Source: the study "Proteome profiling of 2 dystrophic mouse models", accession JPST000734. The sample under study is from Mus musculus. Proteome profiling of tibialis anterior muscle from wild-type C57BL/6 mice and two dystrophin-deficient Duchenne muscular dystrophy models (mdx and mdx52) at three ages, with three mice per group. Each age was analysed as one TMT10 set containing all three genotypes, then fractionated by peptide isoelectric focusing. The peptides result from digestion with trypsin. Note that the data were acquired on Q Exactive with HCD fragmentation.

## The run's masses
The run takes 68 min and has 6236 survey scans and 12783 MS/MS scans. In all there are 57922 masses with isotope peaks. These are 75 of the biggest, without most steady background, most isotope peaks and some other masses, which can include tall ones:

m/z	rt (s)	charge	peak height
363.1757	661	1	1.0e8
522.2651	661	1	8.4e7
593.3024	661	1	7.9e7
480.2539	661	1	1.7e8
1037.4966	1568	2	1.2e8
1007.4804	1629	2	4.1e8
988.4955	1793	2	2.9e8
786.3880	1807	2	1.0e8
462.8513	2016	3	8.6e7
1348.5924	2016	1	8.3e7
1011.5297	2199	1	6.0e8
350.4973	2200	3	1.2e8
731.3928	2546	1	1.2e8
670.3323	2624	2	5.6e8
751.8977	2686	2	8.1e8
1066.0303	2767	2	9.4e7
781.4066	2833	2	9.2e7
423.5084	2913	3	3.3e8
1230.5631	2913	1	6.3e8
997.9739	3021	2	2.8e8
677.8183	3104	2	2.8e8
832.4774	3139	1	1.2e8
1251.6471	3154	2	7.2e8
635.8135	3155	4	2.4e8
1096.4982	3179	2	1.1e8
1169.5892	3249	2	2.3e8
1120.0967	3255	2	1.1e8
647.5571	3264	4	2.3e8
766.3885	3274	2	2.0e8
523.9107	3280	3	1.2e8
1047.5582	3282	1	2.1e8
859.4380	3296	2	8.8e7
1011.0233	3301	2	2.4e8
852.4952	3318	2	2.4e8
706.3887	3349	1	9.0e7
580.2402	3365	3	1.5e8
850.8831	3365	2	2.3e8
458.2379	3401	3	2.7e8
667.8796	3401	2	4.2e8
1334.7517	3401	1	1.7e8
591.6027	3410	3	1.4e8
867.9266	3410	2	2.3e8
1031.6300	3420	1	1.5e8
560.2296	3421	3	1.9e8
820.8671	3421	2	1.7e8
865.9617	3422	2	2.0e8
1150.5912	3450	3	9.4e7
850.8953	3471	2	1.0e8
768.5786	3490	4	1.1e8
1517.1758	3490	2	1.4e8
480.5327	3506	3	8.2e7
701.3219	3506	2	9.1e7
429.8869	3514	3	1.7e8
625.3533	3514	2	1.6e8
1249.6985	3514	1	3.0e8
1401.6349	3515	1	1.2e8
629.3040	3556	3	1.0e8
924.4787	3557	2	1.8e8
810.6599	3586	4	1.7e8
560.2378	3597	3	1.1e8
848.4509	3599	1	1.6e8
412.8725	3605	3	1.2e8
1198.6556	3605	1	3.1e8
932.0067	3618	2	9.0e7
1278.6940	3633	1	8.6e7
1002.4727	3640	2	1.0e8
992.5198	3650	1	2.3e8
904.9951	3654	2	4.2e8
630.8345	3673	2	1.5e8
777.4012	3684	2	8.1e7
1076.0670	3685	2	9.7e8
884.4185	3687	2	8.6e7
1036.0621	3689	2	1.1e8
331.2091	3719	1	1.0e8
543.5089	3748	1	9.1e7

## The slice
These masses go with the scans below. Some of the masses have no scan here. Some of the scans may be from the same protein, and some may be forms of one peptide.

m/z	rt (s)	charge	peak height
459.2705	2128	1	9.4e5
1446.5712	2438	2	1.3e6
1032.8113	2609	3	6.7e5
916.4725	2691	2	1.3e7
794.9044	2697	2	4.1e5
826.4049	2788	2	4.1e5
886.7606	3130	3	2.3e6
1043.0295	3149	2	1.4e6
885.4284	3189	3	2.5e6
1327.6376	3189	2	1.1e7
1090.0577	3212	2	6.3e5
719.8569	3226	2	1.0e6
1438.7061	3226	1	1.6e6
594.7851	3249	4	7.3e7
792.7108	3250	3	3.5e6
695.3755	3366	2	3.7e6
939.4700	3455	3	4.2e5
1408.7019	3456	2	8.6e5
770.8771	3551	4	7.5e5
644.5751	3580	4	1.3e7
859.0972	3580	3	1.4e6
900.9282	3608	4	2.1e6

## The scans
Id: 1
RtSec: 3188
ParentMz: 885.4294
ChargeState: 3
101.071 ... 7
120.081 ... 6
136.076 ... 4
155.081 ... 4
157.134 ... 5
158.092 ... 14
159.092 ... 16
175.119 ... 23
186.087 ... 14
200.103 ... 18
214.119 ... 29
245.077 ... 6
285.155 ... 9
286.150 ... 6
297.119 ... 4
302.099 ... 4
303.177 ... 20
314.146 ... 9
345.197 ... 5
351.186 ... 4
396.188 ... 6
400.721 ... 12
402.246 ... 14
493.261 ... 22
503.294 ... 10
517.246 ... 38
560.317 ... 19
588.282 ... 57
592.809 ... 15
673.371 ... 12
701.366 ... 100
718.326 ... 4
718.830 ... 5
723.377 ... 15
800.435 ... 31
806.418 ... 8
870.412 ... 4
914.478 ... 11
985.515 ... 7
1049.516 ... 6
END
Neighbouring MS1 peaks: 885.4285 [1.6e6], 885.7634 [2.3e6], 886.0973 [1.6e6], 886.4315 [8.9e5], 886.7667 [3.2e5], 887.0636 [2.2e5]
First choice: (+229.16)-DGDAIVNAQAIDEGWM(+15.99)YGTVQR 99%
Marked peaks:
mz,ion
175.119,y1 +R
303.177,y2 +Q
402.246,y3 +V
503.294,y4 +T
560.317,y5 +G
723.377,y6 +Y
870.412,y7 +M(+15.99)
345.197,b1 +(+229.16)-D
517.246,b3 +GD
588.282,b4 +A
701.366,b5 +I
800.435,b6 +V
914.478,b7 +N
985.515,b8 +A
158.092,y1-NH3
286.150,y2-NH3
806.418,y7-CH4SO
1049.516,y9-CH4SO
673.371,a5
186.087,int NA
200.103,int AQ
214.119,int VN
245.077,int DE
285.155,int VNA
302.099,int DEG
314.146,int NAQ
101.071,imm. Q
136.076,imm. Y
159.092,imm. W

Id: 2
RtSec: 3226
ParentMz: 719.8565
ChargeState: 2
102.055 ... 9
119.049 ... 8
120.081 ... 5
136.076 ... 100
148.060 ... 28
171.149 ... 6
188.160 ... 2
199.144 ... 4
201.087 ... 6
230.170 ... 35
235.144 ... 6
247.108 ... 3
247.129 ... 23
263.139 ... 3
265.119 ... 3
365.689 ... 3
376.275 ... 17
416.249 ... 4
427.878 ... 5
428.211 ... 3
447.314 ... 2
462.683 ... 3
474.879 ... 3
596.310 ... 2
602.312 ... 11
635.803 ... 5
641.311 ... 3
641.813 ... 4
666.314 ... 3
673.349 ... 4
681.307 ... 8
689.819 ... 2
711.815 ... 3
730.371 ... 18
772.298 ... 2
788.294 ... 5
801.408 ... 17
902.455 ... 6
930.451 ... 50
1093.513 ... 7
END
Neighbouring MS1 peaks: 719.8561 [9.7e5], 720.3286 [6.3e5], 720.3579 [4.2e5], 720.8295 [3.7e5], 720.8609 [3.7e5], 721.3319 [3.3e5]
First choice: (+229.16)-WGEAGAEYVVE 99%
Marked peaks:
mz,ion
148.060,y1 +E
247.129,y2 +V
416.249,b1 +(+229.16)-W
602.312,b3 +GE
673.349,b4 +A
730.371,b5 +G
801.408,b6 +A
930.451,b7 +E
1093.513,b8 +Y
902.455,a7
171.149,int VV-CO
199.144,int VV
201.087,int EA
235.144,int YV-CO
263.139,int YV
102.055,imm. E
136.076,imm. Y
230.170,tag ion

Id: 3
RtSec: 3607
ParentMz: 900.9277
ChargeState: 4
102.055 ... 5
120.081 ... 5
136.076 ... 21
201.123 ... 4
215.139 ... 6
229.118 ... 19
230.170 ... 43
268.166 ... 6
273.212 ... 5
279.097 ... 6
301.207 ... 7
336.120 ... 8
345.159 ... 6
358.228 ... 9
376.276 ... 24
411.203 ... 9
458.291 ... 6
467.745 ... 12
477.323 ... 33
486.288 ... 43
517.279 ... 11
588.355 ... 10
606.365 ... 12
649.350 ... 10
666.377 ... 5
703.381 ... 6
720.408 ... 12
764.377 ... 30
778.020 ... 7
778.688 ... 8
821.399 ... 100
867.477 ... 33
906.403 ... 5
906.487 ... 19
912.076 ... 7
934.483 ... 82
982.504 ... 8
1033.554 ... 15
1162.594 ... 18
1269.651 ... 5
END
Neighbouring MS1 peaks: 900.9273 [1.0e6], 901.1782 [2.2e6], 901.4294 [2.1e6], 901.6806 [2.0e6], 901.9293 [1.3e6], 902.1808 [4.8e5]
First choice: (+229.16)-AGQYDGLVELATIC(+57.02)ALC(+57.02)NDSSLDFNETK(+229.16) and a calcium ion in place of two protons (+37.947 Da), position not fixed by the fragments 90%
Marked peaks:
mz,ion
376.276,y1 +K(+229.16)
477.323,y2 +T
606.365,y3 +E
720.408,y4 +N
867.477,y5 +F
982.504,y6 +D
1269.651,y9 +SSL
301.207,b1 +(+229.16)-A
358.228,b2 +G
486.288,b3 +Q
649.350,b4 +Y
764.377,b5 +D
821.399,b6 +G
934.483,b7 +L
1033.554,b8 +V
1162.594,b9 +E
588.355,y3-H2O
703.381,y4-NH3
273.212,a1
458.291,a3
906.487,a7
201.123,int SL
215.139,int TI
229.118,int VE
279.097,int YD
336.120,int YDG
345.159,int IC(+57.02)A
102.055,imm. E
120.081,imm. F
136.076,imm. Y
230.170,tag ion

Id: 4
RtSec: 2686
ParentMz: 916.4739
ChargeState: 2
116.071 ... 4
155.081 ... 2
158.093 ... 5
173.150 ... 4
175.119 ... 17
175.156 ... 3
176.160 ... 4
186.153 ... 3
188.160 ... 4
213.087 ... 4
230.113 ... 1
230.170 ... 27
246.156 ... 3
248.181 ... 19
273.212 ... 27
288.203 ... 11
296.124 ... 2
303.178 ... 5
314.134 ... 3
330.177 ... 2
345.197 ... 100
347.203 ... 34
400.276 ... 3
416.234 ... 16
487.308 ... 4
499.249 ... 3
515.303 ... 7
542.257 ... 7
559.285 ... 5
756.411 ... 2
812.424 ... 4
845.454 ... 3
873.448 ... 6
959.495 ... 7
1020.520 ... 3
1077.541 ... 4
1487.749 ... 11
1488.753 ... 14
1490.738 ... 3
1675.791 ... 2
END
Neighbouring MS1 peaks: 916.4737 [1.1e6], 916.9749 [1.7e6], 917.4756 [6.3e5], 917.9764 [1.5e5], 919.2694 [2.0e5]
First choice: (+229.16)-N(+0.98)AVTQEFGPVPDTAR 99%
Marked peaks:
mz,ion
175.119,y1 +R
246.156,y2 +A
347.203,y3 +T
559.285,y5 +PD
812.424,y8 +GPV
959.495,y9 +F
1487.749,y14
345.197,b1 +(+229.16)-N(+0.98)
416.234,b2 +A
515.303,b3 +V
873.448,b6 +TQE
1020.520,b7 +F
1077.541,b8 +G
158.093,y1-NH3
330.177,y3-NH3
542.257,y5-NH3
487.308,a3
845.454,a6
155.081,int GP
213.087,int PD
230.113,int TQ
296.124,int PDT-H2O
314.134,int PDT
230.170,tag ion
1488.753,y14 iso1

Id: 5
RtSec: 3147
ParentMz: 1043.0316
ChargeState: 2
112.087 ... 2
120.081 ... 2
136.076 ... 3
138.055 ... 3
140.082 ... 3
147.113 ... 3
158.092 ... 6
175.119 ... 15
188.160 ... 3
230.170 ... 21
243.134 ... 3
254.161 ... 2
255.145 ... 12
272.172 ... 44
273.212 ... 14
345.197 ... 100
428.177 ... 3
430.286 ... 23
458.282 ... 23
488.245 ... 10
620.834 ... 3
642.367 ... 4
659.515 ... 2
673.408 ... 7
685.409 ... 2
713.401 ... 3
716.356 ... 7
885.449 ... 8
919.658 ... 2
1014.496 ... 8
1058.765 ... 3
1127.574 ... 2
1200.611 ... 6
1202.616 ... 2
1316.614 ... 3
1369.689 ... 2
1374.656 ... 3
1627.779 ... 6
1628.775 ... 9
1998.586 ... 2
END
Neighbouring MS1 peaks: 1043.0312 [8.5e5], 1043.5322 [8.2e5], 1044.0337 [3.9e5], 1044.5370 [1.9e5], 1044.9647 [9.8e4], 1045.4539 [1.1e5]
First choice: (+229.16)-DLPSAGDEILEVESEPR 99%
Marked peaks:
mz,ion
175.119,y1 +R
272.172,y2 +P
488.245,y4 +SE
716.356,y6 +VE
1200.611,y10
1627.779,y15
345.197,b1 +(+229.16)-D
458.282,b2 +L
642.367,b4 +PS
713.401,b5 +A
885.449,b7 +GD
1014.496,b8 +E
1127.574,b9 +I
1369.689,b11 +LE
158.092,y1-NH3
254.161,y2-H2O
255.145,y2-NH3
430.286,a2
685.409,a5
243.134,int EI
428.177,int PSAGD
112.087,imm. R-NH3
230.170,tag ion
1628.775,y15 iso1

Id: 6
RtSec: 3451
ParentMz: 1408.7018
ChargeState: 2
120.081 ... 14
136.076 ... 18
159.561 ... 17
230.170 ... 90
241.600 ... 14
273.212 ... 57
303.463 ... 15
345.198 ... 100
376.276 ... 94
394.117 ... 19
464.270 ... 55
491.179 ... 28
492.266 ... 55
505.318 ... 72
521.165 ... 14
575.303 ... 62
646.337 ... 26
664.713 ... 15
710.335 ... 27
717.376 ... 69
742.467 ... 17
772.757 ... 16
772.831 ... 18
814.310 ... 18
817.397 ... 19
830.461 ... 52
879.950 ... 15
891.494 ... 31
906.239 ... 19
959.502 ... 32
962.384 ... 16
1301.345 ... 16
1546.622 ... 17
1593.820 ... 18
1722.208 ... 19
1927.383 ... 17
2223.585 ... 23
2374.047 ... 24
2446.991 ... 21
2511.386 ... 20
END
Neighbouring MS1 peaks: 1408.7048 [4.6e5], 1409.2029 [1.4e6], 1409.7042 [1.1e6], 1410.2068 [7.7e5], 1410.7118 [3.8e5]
First choice: (+229.16)-DFM(+15.99)AALEAEPYDDIVGETVEK(+229.16) 90%
Marked peaks:
mz,ion
376.276,y1 +K(+229.16)
505.318,y2 +E
891.494,y6
1593.820,y12
345.198,b1 +(+229.16)-D
492.266,b2 +F
710.335,b4 +M(+15.99)A
575.303,b3-CH4SO
646.337,b4-CH4SO
717.376,b5-CH4SO
830.461,b6-CH4SO
959.502,b7-CH4SO
464.270,a2
491.179,int PYDD
120.081,imm. F
136.076,imm. Y
230.170,tag ion

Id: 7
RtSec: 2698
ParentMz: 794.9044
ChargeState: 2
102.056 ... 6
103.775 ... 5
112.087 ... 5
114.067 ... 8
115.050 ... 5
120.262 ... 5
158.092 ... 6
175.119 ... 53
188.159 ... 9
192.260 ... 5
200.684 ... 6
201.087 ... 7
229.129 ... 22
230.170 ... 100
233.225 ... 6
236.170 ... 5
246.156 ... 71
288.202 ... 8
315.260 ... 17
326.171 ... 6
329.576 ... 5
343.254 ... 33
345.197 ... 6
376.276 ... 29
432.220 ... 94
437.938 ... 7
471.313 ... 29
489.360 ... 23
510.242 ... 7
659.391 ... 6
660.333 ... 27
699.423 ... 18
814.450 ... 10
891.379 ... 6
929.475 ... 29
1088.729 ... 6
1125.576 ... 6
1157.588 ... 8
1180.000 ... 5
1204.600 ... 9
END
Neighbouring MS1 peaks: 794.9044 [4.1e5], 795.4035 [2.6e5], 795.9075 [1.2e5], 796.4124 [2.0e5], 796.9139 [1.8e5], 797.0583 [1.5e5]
First choice: (+229.16)-LQLDDDIDGEAR 99%
Marked peaks:
mz,ion
175.119,y1 +R
246.156,y2 +A
432.220,y4 +GE
660.333,y6 +ID
343.254,b1 +(+229.16)-L
471.313,b2 +Q
699.423,b4 +LD
814.450,b5 +D
929.475,b6 +D
1157.588,b8 +ID
158.092,y1-NH3
229.129,y2-NH3
315.260,a1
201.087,int EA
102.056,imm. E
112.087,imm. R-NH3
230.170,tag ion

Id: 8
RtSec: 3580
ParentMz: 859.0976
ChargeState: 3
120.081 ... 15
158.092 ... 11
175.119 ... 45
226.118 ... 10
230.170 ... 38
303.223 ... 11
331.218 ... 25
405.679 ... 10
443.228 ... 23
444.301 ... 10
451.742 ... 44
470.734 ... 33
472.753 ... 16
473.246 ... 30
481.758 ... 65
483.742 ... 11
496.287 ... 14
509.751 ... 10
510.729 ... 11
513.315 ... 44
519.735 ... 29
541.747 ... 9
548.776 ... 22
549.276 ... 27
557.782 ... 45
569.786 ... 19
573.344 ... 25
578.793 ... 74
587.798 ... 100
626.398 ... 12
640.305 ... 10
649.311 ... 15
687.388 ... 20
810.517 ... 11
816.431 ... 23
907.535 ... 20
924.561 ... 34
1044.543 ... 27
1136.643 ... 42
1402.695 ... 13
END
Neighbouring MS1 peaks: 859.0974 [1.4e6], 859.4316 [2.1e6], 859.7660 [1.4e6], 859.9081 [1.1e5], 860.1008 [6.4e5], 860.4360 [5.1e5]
First choice: (+229.16)-TLENELDELDPDNALLPAGLR with a calcium ion in place of two protons (+37.947 Da); the site is not settled 90%
Marked peaks:
mz,ion
175.119,y1 +R
513.315,y5
626.398,y6 +L
810.517,y8 +AL
924.561,y9 +N
587.798,y11(2+) +PD(+37.95)
1402.695,y13 +LD
331.218,b1 +(+229.16)-T
444.301,b2 +L
573.344,b3 +E
687.388,b4 +N
816.431,b5 +E
1044.543,b7 +LD
158.092,y1-NH3
496.287,y5-NH3
907.535,y9-NH3
578.793,y11-H2O(2+)
303.223,a1
226.118,int PAG
230.170,tag ion

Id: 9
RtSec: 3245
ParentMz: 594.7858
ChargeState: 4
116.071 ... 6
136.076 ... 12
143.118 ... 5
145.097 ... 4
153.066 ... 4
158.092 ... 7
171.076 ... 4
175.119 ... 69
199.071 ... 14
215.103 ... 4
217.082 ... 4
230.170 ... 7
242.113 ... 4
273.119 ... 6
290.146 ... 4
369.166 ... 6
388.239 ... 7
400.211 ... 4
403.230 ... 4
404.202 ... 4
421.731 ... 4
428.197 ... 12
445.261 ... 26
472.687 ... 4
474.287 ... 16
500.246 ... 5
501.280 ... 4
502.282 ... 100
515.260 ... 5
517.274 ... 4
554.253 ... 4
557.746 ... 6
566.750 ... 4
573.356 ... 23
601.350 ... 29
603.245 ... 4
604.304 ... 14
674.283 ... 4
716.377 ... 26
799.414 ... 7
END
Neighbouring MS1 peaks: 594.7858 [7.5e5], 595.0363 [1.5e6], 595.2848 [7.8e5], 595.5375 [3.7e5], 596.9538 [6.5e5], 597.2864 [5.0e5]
First choice: (+229.16)-GTGGVDTAAVADVYDISNIDR with a calcium ion in place of two protons (+37.947 Da) (unlocalised) 90%
Marked peaks:
mz,ion
175.119,y1 +R
290.146,y2 +D
403.230,y3 +I
517.274,y4 +N
604.304,y5 +S
388.239,b2 +(+229.16)-GT
445.261,b3 +G
502.282,b4 +G
601.350,b5 +V
716.377,b6 +D
158.092,y1-NH3
273.119,y2-NH3
500.246,y4-NH3
799.414,b7-H2O
474.287,a4
573.356,a5
199.071,int DT-H2O
215.103,int VD
217.082,int DT
136.076,imm. Y
230.170,tag ion

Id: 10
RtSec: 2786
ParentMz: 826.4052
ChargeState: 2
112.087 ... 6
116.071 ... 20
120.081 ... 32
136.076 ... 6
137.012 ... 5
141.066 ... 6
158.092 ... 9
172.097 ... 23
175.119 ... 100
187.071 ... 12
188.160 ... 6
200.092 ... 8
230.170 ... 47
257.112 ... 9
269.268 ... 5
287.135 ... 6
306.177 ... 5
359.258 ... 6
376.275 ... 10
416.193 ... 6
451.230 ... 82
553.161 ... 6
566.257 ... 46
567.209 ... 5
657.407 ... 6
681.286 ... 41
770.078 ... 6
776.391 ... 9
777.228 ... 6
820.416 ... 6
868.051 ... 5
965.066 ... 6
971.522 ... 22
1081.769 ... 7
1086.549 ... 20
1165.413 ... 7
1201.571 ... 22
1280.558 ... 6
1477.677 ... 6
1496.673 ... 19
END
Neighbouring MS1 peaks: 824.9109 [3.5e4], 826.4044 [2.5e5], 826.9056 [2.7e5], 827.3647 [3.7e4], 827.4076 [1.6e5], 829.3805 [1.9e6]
First choice: (+229.16)-VGELK(+100.02)DDDFER 35%
Marked peaks:
mz,ion
175.119,y1 +R
451.230,y3 +FE
566.257,y4 +D
681.286,y5 +D
971.522,b6
1086.549,b7 +D
1201.571,b8 +D
1477.677,b10 +FE
158.092,y1-NH3
287.135,y2-NH3
187.071,int GE
112.087,imm. R-NH3
120.081,imm. F
230.170,tag ion

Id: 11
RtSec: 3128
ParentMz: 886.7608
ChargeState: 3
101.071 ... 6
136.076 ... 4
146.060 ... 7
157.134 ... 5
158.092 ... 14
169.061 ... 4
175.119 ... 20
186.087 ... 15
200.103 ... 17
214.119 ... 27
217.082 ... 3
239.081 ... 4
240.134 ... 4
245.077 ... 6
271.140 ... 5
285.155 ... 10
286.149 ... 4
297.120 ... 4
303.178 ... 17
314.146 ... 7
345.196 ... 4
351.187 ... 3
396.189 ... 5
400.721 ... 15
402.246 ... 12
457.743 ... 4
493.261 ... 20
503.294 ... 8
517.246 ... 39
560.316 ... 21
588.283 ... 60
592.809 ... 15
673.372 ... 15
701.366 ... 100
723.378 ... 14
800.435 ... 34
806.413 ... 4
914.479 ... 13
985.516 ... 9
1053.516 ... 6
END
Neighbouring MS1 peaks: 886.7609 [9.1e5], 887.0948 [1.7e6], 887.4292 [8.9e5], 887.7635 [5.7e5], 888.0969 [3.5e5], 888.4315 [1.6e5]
Against scan 1, the neutral mass is about 3.99 Da heavier. Recurring here: that scan's b7, b8, y1, y2, y3, y4, y5 and y6.
First choice: (+229.16)-DGDAIVNAQAIDEGW(+3.99)M(+15.99)YGTVQR 80%
Marked peaks:
mz,ion
175.119,y1 +R
303.178,y2 +Q
402.246,y3 +V
503.294,y4 +T
560.316,y5 +G
723.378,y6 +Y
345.196,b1 +(+229.16)-D
517.246,b3 +GD
588.283,b4 +A
701.366,b5 +I
800.435,b6 +V
914.479,b7 +N
985.516,b8 +A
158.092,y1-NH3
286.149,y2-NH3
806.413,y7-CH4SO
1053.516,y9-CH4SO
673.372,a5
186.087,int NA
200.103,int AQ
214.119,int VN
217.082,int DE-CO
245.077,int DE
271.140,int AQA
285.155,int VNA
314.146,int NAQ
101.071,imm. Q
136.076,imm. Y

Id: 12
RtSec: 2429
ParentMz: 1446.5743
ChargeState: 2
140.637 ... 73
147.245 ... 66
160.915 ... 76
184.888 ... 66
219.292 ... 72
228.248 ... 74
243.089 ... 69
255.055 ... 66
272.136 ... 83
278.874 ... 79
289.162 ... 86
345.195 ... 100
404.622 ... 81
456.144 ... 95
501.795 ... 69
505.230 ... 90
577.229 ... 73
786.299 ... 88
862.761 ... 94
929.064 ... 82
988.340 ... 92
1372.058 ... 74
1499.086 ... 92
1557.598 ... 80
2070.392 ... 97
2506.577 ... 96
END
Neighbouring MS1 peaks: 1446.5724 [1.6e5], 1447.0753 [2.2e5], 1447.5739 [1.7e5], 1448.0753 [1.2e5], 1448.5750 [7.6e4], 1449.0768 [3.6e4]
First choice: (+229.16)-DC(+57.02)PQEC(+57.02)DC(+57.02)PPNFPTAM(+15.99)YC(+57.02)DNR 60%
Marked peaks:
mz,ion
289.162,y2 +NR
345.195,b1 +(+229.16)-D
505.230,b2 +C(+57.02)
272.136,y2-NH3

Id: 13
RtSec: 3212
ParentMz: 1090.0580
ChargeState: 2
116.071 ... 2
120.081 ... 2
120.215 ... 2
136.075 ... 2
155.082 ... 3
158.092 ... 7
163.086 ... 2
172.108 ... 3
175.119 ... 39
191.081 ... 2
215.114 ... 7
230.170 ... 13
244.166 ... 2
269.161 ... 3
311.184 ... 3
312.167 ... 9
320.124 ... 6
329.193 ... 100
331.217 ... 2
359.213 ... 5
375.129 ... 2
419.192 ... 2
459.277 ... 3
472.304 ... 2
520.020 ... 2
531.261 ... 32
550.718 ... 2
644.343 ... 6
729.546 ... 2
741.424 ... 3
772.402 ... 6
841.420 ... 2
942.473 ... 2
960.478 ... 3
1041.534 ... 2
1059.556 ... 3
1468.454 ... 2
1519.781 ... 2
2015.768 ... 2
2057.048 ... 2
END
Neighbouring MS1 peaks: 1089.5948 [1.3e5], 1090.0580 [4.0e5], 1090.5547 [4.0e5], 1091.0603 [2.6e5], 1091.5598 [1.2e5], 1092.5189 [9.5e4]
First choice: (+229.16)-EGDIQSTVTYDLALDPGR 99%
Marked peaks:
mz,ion
175.119,y1 +R
329.193,y3 +PG
741.424,y7
359.213,b1 +(+229.16)-E
531.261,b3 +GD
644.343,b4 +I
772.402,b5 +Q
960.478,b7 +ST
1059.556,b8 +V
158.092,y1-NH3
215.114,y2-NH3
311.184,y3-H2O
312.167,y3-NH3
841.420,b6-H2O
942.473,b7-H2O
1041.534,b8-H2O
331.217,a1
155.082,int PG
136.075,imm. Y
230.170,tag ion

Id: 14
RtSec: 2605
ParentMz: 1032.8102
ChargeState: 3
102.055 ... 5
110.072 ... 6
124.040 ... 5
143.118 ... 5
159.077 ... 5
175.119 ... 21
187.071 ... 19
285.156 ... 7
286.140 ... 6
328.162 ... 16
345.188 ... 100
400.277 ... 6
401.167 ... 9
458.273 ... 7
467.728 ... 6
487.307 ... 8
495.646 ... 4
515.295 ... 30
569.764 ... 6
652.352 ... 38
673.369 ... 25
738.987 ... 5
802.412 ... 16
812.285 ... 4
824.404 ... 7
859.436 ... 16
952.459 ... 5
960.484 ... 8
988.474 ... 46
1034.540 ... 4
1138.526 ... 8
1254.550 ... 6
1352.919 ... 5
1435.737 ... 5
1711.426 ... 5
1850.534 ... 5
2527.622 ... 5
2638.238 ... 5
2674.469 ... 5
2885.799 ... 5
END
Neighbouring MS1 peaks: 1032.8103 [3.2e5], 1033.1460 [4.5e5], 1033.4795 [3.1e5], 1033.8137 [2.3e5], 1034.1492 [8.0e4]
First choice: (+229.16)-GLSGEEGEVGEDGLDGLDGEQGDHGIP(+15.99)GR 75%
Marked peaks:
mz,ion
175.119,y1 +R
345.188,y3 +P(+15.99)G
458.273,y4 +I
515.295,y5 +G
652.352,y6 +H
824.404,y8 +GD
952.459,y9 +Q
1138.526,y11 +GE
569.764,y11(2+)
400.277,b2 +(+229.16)-GL
487.307,b3 +S
673.369,b5 +GE
802.412,b6 +E
859.436,b7 +G
988.474,b8 +E
328.162,y3-NH3
467.728,y9-H2O(2+)
960.484,a8
159.077,int GE-CO
187.071,int GE
286.140,int GEV
401.167,int VGED
102.055,imm. E
110.072,imm. H

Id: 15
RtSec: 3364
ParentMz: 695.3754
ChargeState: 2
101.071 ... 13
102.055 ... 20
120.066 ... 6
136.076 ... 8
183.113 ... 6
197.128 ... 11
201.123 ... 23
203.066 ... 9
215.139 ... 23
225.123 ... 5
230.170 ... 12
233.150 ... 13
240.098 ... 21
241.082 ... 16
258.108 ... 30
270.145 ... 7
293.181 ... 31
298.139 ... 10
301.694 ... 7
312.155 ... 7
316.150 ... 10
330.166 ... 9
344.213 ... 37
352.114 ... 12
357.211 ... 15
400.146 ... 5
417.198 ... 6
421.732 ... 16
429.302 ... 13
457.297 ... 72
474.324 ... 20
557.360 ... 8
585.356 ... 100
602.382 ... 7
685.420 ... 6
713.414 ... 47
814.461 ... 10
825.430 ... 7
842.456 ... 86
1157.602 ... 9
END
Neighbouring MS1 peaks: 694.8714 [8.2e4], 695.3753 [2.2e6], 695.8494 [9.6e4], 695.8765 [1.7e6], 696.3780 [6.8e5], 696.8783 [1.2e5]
First choice: (+229.16)-NLQQEISDLT 99%
Marked peaks:
mz,ion
120.066,y1 +T
233.150,y2 +L
344.213,b1 +(+229.16)-N
457.297,b2 +L
585.356,b3 +Q
713.414,b4 +Q
842.456,b5 +E
1157.602,b8 +ISD
102.055,y1-H2O
215.139,y2-H2O
330.166,y3-H2O
417.198,y4-H2O
825.430,b5-NH3
429.302,a2
557.360,a3
685.420,a4
814.461,a5
183.113,int IS-H2O
201.123,int IS
203.066,int SD
240.098,int QE-H2O
258.108,int QE
298.139,int ISD-H2O
316.150,int ISD
101.071,imm. Q
230.170,tag ion

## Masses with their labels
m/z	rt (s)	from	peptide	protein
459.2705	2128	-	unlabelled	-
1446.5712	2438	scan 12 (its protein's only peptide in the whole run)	(+229.16)-DC(+57.02)PQEC(+57.02)DC(+57.02)PPNFPTAM(+15.99)YC(+57.02)DNR (uncertain)	Fmod, if the peptide is right (rests on one peptide)
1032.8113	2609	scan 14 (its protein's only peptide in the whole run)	(+229.16)-GLSGEEGEVGEDGLDGLDGEQGDHGIP(+15.99)GR (uncertain)	Col6a6, if the peptide is right (rests on one peptide)
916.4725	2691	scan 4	(+229.16)-N(+0.98)AVTQEFGPVPDTAR	Aco2
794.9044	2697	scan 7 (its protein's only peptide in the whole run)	(+229.16)-LQLDDDIDGEAR	Snx30 (rests on one peptide)
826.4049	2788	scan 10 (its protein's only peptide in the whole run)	(+229.16)-VGELK(+100.02)DDDFER (only a guess)	Map2k2, if the peptide is right (rests on one peptide)
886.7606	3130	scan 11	(+229.16)-DGDAIVNAQAIDEGW(+3.99)M(+15.99)YGTVQR (uncertain)	Neb, if the peptide is right
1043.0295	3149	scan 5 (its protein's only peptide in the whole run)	(+229.16)-DLPSAGDEILEVESEPR	Mtif2 (rests on one peptide)
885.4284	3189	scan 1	(+229.16)-DGDAIVNAQAIDEGWM(+15.99)YGTVQR	Neb
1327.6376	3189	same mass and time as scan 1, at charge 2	(+229.16)-DGDAIVNAQAIDEGWM(+15.99)YGTVQR	Neb
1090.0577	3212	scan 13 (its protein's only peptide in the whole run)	(+229.16)-EGDIQSTVTYDLALDPGR	Predicted gene, 49368 (Q3U1U4) (rests on one peptide)
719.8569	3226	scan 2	(+229.16)-WGEAGAEYVVE	Gapdh
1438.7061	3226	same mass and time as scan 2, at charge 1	(+229.16)-WGEAGAEYVVE	Gapdh
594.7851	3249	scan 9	(+229.16)-GTGGVDTAAVADVYDISNIDR and a calcium ion in place of two protons (+37.947 Da), position not fixed by the fragments	Ckmt2
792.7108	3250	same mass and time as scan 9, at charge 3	(+229.16)-GTGGVDTAAVADVYDISNIDR + a calcium ion in place of two protons (+37.947 Da) (site open)	Ckmt2
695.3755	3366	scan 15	(+229.16)-NLQQEISDLT	Myh4 (or a close relative)
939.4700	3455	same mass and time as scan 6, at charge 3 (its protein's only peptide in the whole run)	(+229.16)-DFM(+15.99)AALEAEPYDDIVGETVEK(+229.16)	Map4 (rests on one peptide)
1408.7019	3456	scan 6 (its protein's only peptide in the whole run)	(+229.16)-DFM(+15.99)AALEAEPYDDIVGETVEK(+229.16)	Map4 (rests on one peptide)
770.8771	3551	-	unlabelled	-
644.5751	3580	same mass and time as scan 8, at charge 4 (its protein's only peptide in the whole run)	(+229.16)-TLENELDELDPDNALLPAGLR plus a calcium ion in place of two protons (+37.947 Da), site not determined	Tmod1 (rests on one peptide)
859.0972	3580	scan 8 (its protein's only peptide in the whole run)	(+229.16)-TLENELDELDPDNALLPAGLR and a calcium ion in place of two protons (+37.947 Da), position not fixed by the fragments	Tmod1 (rests on one peptide)
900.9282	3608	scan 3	(+229.16)-AGQYDGLVELATIC(+57.02)ALC(+57.02)NDSSLDFNETK(+229.16) and a calcium ion in place of two protons (+37.947 Da), position not fixed by the fragments	Atp2a1